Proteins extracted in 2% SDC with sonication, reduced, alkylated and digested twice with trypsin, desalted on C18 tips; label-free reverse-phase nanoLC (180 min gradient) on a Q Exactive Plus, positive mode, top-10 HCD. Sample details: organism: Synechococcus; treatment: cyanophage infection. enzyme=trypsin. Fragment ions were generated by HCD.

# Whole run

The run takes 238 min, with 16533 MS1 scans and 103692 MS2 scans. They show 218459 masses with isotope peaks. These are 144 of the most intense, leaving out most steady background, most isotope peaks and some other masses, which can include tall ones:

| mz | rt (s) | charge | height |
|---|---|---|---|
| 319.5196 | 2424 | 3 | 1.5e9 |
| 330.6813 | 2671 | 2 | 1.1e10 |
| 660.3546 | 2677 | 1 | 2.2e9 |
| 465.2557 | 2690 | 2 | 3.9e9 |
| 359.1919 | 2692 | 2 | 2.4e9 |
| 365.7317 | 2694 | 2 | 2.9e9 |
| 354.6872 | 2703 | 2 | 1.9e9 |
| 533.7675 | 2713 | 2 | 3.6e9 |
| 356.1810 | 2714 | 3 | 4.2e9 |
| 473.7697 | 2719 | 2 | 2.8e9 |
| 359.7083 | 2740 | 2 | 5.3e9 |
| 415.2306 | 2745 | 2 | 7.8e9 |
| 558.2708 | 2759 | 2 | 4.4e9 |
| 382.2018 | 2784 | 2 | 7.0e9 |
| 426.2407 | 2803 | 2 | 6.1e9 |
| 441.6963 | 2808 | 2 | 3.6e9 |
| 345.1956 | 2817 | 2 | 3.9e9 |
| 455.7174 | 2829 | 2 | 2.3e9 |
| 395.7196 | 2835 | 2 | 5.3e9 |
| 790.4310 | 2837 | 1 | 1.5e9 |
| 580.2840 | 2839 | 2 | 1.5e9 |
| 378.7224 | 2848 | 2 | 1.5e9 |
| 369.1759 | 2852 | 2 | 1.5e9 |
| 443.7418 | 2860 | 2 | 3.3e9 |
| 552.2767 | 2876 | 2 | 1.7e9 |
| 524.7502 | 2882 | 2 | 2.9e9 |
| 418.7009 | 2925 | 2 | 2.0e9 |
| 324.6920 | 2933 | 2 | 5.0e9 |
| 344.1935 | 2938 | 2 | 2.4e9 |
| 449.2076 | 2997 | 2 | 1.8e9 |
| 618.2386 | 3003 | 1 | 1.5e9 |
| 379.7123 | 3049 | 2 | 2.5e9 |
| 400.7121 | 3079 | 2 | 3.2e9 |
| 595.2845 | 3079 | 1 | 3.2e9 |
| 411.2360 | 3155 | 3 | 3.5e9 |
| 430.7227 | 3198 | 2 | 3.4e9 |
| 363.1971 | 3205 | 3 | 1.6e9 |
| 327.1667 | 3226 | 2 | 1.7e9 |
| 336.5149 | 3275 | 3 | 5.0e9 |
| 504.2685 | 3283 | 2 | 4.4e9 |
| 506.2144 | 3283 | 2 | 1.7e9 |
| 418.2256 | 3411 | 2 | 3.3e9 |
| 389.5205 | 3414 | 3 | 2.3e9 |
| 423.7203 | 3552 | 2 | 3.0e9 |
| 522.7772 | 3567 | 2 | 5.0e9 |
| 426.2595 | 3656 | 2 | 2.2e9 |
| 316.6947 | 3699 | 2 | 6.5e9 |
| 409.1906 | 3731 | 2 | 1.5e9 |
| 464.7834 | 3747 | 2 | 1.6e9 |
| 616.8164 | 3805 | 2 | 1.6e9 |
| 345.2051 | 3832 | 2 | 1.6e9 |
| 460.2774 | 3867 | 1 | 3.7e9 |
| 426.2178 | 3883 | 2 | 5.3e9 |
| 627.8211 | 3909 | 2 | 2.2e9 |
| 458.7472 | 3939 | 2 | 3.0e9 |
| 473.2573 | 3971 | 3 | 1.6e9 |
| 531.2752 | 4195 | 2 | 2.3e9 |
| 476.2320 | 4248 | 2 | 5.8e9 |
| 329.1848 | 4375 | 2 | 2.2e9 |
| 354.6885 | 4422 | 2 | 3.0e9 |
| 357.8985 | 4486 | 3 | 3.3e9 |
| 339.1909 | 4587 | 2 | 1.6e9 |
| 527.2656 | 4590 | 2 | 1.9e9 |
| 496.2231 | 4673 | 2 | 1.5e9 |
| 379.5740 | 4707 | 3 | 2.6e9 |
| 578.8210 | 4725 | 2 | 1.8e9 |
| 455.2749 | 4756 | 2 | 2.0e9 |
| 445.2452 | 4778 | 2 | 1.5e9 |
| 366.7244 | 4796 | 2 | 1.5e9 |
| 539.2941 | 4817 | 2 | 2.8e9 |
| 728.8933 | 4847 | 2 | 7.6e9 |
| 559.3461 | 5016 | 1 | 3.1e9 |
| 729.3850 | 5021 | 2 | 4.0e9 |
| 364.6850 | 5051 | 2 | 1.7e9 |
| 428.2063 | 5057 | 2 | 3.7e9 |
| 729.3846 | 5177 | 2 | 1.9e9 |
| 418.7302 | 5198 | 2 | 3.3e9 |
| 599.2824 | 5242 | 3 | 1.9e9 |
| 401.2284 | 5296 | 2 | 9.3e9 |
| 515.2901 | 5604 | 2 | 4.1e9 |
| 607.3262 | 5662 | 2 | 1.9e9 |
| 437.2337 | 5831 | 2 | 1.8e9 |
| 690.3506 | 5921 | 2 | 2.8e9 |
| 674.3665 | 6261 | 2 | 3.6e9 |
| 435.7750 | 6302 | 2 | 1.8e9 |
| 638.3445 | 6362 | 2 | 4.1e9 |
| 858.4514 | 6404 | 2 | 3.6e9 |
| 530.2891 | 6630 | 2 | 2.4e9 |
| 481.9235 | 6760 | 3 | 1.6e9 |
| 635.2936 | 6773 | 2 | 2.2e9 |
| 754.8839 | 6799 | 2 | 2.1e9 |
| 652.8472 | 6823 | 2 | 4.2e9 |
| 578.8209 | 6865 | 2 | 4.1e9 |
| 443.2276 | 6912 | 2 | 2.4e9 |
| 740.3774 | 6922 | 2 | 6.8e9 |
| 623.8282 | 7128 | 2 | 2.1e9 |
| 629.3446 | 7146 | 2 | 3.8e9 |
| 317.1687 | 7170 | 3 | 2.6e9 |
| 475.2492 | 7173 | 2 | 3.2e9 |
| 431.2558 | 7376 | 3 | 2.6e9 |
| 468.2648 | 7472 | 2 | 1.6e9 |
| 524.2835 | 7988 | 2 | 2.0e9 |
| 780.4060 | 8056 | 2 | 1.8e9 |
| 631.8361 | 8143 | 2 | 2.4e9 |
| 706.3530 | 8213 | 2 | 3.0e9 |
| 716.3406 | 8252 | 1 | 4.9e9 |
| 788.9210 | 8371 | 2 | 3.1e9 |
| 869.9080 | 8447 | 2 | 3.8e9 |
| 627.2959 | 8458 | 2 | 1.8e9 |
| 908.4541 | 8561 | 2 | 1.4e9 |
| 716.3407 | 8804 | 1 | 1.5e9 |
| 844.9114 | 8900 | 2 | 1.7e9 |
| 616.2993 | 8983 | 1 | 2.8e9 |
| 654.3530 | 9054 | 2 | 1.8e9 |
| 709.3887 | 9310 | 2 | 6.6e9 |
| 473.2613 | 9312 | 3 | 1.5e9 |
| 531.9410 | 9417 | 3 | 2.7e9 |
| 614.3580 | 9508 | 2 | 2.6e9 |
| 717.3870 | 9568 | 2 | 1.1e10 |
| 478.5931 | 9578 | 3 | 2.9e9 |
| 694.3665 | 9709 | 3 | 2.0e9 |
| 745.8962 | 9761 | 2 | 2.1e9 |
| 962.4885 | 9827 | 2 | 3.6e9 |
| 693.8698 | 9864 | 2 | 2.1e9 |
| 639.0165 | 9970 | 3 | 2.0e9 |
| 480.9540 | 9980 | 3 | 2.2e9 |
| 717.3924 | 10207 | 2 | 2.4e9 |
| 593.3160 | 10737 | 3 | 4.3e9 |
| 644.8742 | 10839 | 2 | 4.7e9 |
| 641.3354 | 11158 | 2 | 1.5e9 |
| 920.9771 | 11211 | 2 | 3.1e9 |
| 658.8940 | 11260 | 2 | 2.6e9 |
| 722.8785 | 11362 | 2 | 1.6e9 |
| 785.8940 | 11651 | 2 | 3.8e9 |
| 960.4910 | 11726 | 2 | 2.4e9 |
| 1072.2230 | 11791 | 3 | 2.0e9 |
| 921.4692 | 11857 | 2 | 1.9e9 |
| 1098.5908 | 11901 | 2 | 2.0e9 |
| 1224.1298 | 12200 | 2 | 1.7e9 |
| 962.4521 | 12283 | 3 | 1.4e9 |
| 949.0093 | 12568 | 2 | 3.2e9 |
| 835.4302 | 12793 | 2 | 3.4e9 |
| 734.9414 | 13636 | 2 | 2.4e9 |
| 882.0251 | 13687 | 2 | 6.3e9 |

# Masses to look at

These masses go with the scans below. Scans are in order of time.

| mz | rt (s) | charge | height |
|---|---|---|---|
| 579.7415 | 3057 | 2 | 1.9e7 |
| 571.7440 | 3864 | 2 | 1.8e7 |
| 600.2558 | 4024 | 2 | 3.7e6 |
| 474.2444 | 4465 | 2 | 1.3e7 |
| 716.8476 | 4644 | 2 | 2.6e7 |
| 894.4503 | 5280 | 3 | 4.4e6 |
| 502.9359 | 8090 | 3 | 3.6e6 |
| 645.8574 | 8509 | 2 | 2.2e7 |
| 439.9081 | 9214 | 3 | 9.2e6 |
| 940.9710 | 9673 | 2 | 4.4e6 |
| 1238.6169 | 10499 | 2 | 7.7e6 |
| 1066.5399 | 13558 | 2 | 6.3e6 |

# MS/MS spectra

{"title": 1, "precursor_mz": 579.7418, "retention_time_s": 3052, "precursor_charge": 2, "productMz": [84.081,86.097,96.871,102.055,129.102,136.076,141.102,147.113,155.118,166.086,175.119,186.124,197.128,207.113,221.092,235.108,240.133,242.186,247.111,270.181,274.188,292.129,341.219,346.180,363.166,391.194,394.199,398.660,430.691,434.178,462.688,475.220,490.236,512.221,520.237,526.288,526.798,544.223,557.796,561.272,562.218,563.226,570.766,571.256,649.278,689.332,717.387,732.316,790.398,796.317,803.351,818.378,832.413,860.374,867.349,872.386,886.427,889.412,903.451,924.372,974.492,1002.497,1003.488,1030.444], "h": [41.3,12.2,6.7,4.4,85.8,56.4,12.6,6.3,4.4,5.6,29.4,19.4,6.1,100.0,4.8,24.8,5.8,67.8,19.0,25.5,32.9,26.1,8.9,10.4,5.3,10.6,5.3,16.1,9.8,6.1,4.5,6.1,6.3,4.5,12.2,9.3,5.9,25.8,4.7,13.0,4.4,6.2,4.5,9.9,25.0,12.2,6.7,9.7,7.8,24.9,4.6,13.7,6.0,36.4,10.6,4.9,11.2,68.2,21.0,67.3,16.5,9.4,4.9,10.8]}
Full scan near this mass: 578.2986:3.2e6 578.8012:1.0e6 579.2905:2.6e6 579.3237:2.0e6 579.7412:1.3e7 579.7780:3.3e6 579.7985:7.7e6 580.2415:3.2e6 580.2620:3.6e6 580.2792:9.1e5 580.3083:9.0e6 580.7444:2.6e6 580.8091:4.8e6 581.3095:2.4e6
Fragment annotation: immonium E = 102.055; immonium Y = 136.076; y1 = 175.119; a2 = 207.113; b2 = 235.108; b3 = 292.129; b4 = 363.166; y3 = 391.194; y6++ = 398.660; y8-CH4SO++ = 430.691; y7++ = 434.178; y8++ = 462.688; y9-CH4SO++ = 512.221; y4 = 520.237; y9++ = 544.223; y5 = 649.278; y6-CH4SO = 732.316; y6 = 796.317; y7-CH4SO = 803.351; y8-CH4SO = 860.374; y7 = 867.349; y8 = 924.372
Best hit: AYGAM(ox)EESER
Confidence: very strong

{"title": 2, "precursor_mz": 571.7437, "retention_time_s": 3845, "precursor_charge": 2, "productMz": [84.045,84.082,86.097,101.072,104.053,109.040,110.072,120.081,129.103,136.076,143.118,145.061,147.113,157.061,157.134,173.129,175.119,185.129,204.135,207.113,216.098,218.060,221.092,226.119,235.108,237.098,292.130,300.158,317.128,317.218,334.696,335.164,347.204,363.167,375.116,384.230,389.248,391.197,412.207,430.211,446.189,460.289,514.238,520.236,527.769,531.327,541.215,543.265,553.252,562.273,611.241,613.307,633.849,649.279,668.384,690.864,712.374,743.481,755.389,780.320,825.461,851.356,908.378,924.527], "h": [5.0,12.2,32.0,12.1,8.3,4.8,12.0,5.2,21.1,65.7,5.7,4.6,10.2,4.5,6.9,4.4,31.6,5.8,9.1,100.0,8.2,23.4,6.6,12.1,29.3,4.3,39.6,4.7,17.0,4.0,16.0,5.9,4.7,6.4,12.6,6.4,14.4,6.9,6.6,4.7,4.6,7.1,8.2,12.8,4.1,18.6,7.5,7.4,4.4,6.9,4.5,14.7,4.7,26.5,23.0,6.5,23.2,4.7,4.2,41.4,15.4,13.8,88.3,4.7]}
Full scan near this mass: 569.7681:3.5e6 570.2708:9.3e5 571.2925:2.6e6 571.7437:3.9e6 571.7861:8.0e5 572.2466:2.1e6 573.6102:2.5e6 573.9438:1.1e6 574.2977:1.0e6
Compared with scan 1, this peptide measures about 16.00 Da lighter. Shared peaks include scan 1's b2, b3, b4, y1, y3, y4 and y5. Shifted by that mass: scan 1's y6 to 780.320, y7 to 851.356, y8 to 908.378.
Fragment annotation: immonium E-H2O = 84.045; immonium M = 104.053; immonium Y = 136.076; y1 = 175.119; a2 = 207.113; internal-YG = 221.092; b2 = 235.108; b3 = 292.130; b4 = 363.167; y3 = 391.197; y4 = 520.236; y5 = 649.279; y6 = 780.320; y7 = 851.356; y8 = 908.378
Best hit: AYGAMEESER
Confidence: very strong

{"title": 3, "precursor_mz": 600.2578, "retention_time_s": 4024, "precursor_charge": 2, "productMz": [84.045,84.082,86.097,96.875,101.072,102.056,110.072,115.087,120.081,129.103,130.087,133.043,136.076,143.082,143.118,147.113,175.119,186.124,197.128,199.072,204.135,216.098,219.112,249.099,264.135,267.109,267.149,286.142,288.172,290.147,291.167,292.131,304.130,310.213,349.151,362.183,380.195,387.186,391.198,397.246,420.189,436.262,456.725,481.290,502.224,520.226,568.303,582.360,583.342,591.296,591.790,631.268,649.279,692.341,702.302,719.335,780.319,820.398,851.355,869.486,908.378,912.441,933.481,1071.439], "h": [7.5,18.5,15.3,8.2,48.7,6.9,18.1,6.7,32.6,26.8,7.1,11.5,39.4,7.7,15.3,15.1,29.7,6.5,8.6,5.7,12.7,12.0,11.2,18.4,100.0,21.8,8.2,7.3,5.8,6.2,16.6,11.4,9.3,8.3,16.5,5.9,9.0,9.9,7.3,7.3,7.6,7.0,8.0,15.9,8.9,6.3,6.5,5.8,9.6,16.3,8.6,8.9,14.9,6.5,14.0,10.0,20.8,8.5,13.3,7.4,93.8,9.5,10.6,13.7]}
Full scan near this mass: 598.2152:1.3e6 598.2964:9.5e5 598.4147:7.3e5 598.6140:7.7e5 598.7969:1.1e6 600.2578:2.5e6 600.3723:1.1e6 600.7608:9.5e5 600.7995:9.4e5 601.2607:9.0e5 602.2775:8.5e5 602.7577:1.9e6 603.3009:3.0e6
Compared with scan 2, this peptide measures about 57.03 Da heavier. Recurring here: that scan's y1, y3, y5, y6, y7 and y8. Moved by the same mass: that scan's b2 to 292.131, b3 to 349.151, b4 to 420.189.
Fragment annotation: immonium E-H2O = 84.045; a1 = 101.072; immonium E = 102.056; immonium Y = 136.076; y1 = 175.119; a2 = 264.135; b2 = 292.131; b3 = 349.151; y3 = 391.198; b4 = 420.189; y4-H2O = 502.224; y5-H2O = 631.268; y5 = 649.279; y6 = 780.319; y7 = 851.355; y8 = 908.378; y9 = 1071.439
Best hit: (cam)-AYGAMEESER
Confidence: strong

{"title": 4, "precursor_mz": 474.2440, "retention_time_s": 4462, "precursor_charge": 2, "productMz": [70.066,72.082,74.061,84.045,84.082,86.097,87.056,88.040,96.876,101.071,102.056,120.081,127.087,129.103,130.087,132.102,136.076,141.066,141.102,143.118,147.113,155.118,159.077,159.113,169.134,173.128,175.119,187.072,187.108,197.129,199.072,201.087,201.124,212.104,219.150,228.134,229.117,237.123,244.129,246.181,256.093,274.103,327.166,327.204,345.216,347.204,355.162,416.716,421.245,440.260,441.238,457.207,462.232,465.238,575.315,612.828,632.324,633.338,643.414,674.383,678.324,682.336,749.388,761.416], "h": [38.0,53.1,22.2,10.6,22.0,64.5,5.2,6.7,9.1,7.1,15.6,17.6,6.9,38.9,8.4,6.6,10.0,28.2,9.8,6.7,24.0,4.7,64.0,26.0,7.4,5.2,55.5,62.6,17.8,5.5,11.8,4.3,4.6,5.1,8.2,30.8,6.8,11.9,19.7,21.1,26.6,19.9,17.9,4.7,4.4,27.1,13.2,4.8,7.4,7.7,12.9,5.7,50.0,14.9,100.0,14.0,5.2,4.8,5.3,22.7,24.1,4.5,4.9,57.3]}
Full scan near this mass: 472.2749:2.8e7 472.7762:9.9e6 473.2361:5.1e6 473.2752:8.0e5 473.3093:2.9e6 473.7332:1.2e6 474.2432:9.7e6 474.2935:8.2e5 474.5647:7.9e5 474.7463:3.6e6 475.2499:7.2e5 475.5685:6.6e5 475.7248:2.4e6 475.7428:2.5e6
Fragment annotation: immonium V = 72.082; immonium T = 74.061; immonium E-H2O = 84.045; immonium L/I = 86.097; immonium D = 88.040; immonium E = 102.056; a2 = 159.077; internal-SV-CO = 159.113; y1 = 175.119; b2 = 187.072; internal-SV = 187.108; internal-LD-CO = 201.124; internal-LD = 229.117; b3-H2O = 256.093; b3 = 274.103; y3 = 347.204; b4-H2O = 355.162; y4 = 462.232; prec-H2O++ = 465.238; y5 = 575.315; y6 = 674.383; y7 = 761.416
Best hit: GESVLDTAR
Confidence: very strong

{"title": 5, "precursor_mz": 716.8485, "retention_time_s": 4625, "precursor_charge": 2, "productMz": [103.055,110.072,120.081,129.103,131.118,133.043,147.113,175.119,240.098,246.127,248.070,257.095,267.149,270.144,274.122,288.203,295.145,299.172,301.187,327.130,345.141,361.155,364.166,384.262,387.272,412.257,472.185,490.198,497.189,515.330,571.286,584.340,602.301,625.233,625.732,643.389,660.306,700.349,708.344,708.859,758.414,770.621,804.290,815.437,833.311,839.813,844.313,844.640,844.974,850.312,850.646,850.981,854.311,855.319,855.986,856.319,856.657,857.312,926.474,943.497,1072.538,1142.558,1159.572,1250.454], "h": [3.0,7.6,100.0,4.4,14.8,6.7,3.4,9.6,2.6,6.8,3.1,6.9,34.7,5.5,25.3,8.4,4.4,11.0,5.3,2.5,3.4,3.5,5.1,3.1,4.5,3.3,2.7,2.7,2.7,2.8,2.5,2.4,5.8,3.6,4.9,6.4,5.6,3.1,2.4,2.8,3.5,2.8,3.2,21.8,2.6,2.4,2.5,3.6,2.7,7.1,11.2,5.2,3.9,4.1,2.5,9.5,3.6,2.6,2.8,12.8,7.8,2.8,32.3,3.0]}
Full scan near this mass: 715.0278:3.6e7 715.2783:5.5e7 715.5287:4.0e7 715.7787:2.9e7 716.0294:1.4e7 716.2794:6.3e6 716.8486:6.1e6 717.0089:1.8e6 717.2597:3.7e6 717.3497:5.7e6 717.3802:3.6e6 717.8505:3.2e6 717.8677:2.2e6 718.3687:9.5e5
Fragment annotation: immonium C(cam) = 133.043; y1 = 175.119; a2 = 246.127; b2 = 274.122; y2 = 288.203; internal-SEQ-H2O = 327.130; internal-SEQ = 345.141; b3 = 361.155; y3 = 387.272; b4-H2O = 472.185; b4 = 490.198; y4 = 515.330; y10-H2O++ = 571.286; y5 = 643.389; y11++ = 660.306; y6 = 758.414; y7 = 815.437; y8-NH3 = 926.474; y8 = 943.497; y9 = 1072.538; y10 = 1159.572
Best hit: LC(cam)SEQGDQQVLR
Confidence: very strong

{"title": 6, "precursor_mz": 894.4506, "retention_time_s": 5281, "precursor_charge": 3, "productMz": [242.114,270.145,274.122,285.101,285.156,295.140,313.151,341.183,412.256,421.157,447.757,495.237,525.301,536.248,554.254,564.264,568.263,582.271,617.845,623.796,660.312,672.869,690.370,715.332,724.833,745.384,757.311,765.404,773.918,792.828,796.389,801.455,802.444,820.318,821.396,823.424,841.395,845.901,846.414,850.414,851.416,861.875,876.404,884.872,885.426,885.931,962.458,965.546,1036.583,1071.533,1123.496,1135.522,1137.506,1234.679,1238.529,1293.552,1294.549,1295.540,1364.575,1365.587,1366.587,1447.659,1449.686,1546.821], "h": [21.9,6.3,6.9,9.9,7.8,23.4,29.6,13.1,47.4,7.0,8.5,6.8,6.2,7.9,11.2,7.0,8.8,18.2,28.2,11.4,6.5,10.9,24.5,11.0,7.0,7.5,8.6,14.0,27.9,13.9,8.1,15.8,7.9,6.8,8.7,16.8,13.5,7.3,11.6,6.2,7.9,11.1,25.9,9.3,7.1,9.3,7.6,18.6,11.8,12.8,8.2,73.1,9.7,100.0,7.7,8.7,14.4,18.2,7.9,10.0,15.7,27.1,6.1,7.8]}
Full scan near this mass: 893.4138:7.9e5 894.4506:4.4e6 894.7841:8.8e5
Fragment annotation: internal-P(ox)Q = 242.114; internal-PTA = 270.145; b2 = 285.101; internal-AAAA = 285.156; internal-AP(ox)Q = 313.151; internal-PTAA = 341.183; y4 = 412.256; y10++ = 447.757; b4 = 495.237; internal-P(ox)QPSQ = 554.254; b5-H2O = 564.264; b11++ = 568.263; b5 = 582.271; y14++ = 617.845; b13++ = 660.312; y15-H2O++ = 672.869; b14-H2O++ = 715.332; y17-NH3++ = 765.404; y17++ = 773.918; b9-H2O = 876.404; b18-H2O++ = 885.426; b18-H2O++ iso1 = 885.931; y11 = 965.546; y12 = 1036.583; b11 = 1135.522; y14 = 1234.679; b14 = 1447.659; y17 = 1546.821
Best hit: M(ox)HPISPGSAP(ox)QPSQPTAAPTAAAAPPAK
Confidence: very weak
Alternatives: M(ox)HPISP(ox)GSAPQPSQPTAAPTAAAAPPAK, very weak
The site of the modification is ambiguous.

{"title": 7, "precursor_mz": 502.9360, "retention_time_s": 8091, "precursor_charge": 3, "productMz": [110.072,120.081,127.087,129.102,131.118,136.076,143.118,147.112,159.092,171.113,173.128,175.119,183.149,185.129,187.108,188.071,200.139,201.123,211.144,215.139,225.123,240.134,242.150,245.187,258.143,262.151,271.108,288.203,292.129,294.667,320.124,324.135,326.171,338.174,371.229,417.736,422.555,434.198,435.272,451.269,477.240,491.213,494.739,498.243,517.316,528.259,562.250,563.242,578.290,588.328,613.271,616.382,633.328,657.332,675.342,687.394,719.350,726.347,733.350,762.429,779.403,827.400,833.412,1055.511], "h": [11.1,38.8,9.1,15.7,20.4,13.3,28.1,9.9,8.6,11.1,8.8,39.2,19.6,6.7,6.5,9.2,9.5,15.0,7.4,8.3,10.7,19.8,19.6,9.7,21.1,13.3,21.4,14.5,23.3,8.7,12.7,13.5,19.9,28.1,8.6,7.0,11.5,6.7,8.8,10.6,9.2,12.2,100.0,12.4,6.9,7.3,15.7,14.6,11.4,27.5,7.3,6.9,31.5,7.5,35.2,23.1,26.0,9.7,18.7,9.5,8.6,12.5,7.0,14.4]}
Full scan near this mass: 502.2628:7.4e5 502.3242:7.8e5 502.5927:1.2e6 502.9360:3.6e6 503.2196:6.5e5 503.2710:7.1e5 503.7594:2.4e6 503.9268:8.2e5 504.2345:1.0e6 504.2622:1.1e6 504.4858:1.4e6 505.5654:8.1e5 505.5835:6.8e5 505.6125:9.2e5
Fragment annotation: immonium H = 110.072; y1 = 175.119; b2-NH3 = 225.123; b2 = 242.150; y11+++ = 422.555; y4 = 498.243; y9++ = 528.259; y5 = 613.271; y11++ = 633.328; y6 = 726.347; y7 = 827.400; y9 = 1055.511
Best hit: LQPLDLTIDHGER
Confidence: very strong

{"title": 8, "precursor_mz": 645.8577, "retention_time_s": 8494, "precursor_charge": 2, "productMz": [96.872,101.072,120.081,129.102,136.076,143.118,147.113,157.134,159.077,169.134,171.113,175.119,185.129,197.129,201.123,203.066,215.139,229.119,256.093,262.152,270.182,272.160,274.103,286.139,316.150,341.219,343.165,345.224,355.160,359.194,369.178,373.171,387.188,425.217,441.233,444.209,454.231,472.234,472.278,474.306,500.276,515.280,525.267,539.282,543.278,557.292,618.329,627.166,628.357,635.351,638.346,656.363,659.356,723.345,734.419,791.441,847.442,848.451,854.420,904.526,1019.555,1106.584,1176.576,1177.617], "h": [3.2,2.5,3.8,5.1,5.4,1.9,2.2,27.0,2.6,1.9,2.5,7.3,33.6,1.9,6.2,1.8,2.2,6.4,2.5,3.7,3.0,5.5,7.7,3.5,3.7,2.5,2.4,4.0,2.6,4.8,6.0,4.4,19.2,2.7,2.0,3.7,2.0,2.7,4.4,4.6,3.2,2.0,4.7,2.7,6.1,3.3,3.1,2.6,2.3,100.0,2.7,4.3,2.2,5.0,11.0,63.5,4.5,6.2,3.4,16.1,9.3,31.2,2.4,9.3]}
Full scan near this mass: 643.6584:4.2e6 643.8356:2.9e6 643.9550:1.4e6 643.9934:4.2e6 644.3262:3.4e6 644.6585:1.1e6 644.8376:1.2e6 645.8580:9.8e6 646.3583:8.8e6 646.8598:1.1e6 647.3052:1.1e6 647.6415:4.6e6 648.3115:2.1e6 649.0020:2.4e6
Fragment annotation: immonium Y = 136.076; internal-LG-CO = 143.118; a2 = 157.134; internal-AS = 159.077; internal-VP-CO = 169.134; internal-LG = 171.113; y1 = 175.119; b2 = 185.129; internal-VP = 197.129; internal-DL-CO = 201.123; internal-SD = 203.066; internal-DL = 229.119; internal-ASD-H2O = 256.093; y2 = 262.152; internal-LGV = 270.182; b3 = 272.160; internal-ASD = 274.103; internal-DLG = 286.139; internal-SDL = 316.150; a4 = 359.194; b4-H2O = 369.178; internal-SDLG = 373.171; b4 = 387.188; y3 = 425.217; a5 = 472.278; b5 = 500.276; b6-H2O = 539.282; b6 = 557.292; y5-NH3 = 618.329; y5 = 635.351; b7-H2O = 638.346; b7 = 656.363; y6 = 734.419; y7 = 791.441; y8 = 904.526; y9 = 1019.555; y10 = 1106.584; y11 = 1177.617
Best hit: IASDLGVPLYSR
Confidence: very strong

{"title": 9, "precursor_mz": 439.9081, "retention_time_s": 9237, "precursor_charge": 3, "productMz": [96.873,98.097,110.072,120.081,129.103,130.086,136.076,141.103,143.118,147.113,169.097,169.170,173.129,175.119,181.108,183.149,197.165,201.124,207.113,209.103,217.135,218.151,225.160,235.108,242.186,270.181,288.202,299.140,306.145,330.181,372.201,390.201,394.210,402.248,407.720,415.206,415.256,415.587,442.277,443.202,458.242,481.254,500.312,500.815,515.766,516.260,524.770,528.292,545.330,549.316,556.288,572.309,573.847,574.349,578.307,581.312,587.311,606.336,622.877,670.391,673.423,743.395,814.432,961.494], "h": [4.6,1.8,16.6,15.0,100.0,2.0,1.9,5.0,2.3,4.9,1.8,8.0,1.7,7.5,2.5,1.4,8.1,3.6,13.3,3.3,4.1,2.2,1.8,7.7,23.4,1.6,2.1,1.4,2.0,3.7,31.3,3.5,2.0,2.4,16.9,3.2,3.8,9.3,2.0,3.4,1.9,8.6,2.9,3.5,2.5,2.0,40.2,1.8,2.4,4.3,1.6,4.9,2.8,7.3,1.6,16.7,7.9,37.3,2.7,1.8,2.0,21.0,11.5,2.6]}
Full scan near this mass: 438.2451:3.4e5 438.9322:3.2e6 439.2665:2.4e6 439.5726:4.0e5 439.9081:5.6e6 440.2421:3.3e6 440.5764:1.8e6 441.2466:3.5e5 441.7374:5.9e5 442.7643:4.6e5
Fragment annotation: a2 = 143.118; y1 = 175.119; a3 = 242.186; b3 = 270.181; y2 = 288.202; y9++ = 481.254; y10-H2O++ = 515.766; y10-NH3++ = 516.260; y10++ = 524.770; y9 = 961.494
Best hit: LGVSTQASQASLR
Confidence: weak

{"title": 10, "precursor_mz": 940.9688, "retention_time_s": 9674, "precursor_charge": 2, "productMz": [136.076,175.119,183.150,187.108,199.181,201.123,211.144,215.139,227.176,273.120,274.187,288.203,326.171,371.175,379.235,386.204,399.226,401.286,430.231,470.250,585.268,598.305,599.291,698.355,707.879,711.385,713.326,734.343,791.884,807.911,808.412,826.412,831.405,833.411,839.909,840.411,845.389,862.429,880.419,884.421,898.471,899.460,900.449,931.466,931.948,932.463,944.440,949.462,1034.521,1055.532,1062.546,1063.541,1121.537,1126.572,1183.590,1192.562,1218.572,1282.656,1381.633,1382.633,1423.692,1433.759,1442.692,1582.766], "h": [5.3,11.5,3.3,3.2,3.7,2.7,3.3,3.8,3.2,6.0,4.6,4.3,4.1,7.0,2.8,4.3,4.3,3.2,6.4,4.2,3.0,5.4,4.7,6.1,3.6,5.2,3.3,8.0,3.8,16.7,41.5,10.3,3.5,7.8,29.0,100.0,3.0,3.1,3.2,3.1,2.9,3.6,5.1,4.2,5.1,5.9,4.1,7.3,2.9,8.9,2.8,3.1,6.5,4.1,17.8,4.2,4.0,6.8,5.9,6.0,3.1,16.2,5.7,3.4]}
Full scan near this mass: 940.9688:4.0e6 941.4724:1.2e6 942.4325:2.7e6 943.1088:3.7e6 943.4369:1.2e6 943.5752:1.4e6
Fragment annotation: y1 = 175.119; a2 = 201.123; y2 = 274.187; b3 = 326.171; internal-PLC(cam) = 371.175; internal-ALPP = 379.235; internal-PLC(cam)VGA = 598.305; b5 = 599.291; b6 = 698.355; b8-H2O = 808.412; b8 = 826.412; y8 = 845.389; y17++ = 884.421; prec-NH3++ = 932.463; y10 = 1055.532; y11 = 1126.572; y12 = 1183.590; y13 = 1282.656; y14 = 1442.692
Best hit: IDPLC(cam)VGALPPAC(cam)EGGVR
Confidence: very strong

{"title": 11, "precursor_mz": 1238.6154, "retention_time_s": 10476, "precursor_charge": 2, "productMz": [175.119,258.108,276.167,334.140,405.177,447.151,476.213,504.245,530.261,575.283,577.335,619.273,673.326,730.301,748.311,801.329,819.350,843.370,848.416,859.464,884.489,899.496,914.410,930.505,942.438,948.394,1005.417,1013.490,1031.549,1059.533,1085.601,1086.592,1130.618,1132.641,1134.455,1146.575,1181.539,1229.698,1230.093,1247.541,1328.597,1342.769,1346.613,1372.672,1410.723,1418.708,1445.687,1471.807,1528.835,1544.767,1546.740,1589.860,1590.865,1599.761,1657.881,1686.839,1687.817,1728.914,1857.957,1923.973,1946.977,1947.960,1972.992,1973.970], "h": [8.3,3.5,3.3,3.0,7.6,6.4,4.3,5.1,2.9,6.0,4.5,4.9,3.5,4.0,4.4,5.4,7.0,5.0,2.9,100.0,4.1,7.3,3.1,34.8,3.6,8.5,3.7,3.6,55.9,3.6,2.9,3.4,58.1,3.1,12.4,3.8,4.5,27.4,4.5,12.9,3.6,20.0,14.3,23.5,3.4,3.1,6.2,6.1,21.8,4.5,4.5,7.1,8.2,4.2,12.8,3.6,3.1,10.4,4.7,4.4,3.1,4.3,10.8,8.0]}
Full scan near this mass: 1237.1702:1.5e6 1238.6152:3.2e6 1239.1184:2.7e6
Fragment annotation: y1 = 175.119; internal-GEA = 258.108; b3 = 334.140; b4 = 405.177; b5 = 504.245; y5 = 577.335; b6 = 619.273; b7-H2O = 730.301; b7 = 748.311; b8 = 819.350; y9 = 859.464; y10 = 930.505; b9 = 948.394; b10 = 1005.417; y11 = 1031.549; y12 = 1130.618; b11 = 1134.455; y13 = 1229.698; prec-NH3++ = 1230.093; b12 = 1247.541; b13-H2O = 1328.597; y14 = 1342.769; b13 = 1346.613; b14 = 1445.687; y15 = 1471.807; y16 = 1528.835; b15 = 1546.740; b16-H2O = 1599.761; y17 = 1657.881; y18 = 1728.914; y19 = 1857.957; y20 = 1972.992
Best hit: FGEAVDEAEGELVVTAPGGASTTLR
Confidence: very strong

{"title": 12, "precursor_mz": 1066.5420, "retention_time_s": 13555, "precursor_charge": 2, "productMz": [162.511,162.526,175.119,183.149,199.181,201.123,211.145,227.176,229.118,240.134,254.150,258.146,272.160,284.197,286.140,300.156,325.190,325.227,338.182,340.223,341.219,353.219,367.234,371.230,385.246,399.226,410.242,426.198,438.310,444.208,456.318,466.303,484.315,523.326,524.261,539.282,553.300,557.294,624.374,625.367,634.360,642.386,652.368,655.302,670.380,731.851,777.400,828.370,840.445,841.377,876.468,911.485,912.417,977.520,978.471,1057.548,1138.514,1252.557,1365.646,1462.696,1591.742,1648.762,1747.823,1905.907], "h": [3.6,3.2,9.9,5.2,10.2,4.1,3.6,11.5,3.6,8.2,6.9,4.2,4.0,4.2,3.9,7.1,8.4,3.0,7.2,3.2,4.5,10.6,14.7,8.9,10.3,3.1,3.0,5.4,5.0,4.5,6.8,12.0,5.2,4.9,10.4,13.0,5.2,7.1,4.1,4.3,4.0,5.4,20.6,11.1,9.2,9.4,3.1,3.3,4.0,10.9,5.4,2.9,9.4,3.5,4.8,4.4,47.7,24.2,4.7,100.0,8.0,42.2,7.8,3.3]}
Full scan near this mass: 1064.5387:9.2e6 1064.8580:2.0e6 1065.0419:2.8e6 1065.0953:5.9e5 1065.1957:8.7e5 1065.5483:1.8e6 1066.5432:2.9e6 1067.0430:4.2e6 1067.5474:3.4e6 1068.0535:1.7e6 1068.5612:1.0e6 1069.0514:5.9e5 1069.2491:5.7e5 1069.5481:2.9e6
Fragment annotation: y1 = 175.119; internal-PI-CO = 183.149; a2 = 199.181; internal-TV = 201.123; internal-PI = 211.145; b2 = 227.176; internal-GTV-H2O = 240.134; internal-LGT-H2O = 254.150; internal-GTV = 258.146; internal-LGT = 272.160; b3 = 284.197; internal-VGE = 286.140; internal-PIN = 325.190; y2 = 338.182; b4-H2O = 367.234; internal-LGTV = 371.230; b4 = 385.246; a5 = 456.318; b5-H2O = 466.303; b5 = 484.315; b6-H2O = 523.326; y3 = 524.261; a7 = 642.386; b7-H2O = 652.368; y4 = 655.302; b7 = 670.380; y11++ = 731.851; y5 = 841.377; y6 = 912.417; b10-NH3 = 977.520; y8 = 1138.514; y9 = 1252.557; y10 = 1365.646; y11 = 1462.696; y12 = 1591.742; y13 = 1648.762; y14 = 1747.823; y16 = 1905.907
Best hit: LLGTVGEPINPEAWMWYR
Confidence: very strong

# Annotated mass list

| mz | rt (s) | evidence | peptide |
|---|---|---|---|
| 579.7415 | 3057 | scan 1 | AYGAM(ox)EESER |
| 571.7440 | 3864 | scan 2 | AYGAMEESER |
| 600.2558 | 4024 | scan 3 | (cam)-AYGAMEESER |
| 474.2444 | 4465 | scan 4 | GESVLDTAR |
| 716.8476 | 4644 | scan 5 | LC(cam)SEQGDQQVLR |
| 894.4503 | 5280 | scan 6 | M(ox)HPISPGSAP(ox)QPSQPTAAPTAAAAPPAK (only a guess) |
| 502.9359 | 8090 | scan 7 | LQPLDLTIDHGER |
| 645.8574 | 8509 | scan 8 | IASDLGVPLYSR |
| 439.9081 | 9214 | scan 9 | LGVSTQASQASLR (uncertain) |
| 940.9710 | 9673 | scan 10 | IDPLC(cam)VGALPPAC(cam)EGGVR |
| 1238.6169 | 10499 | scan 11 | FGEAVDEAEGELVVTAPGGASTTLR |
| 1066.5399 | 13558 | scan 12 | LLGTVGEPINPEAWMWYR |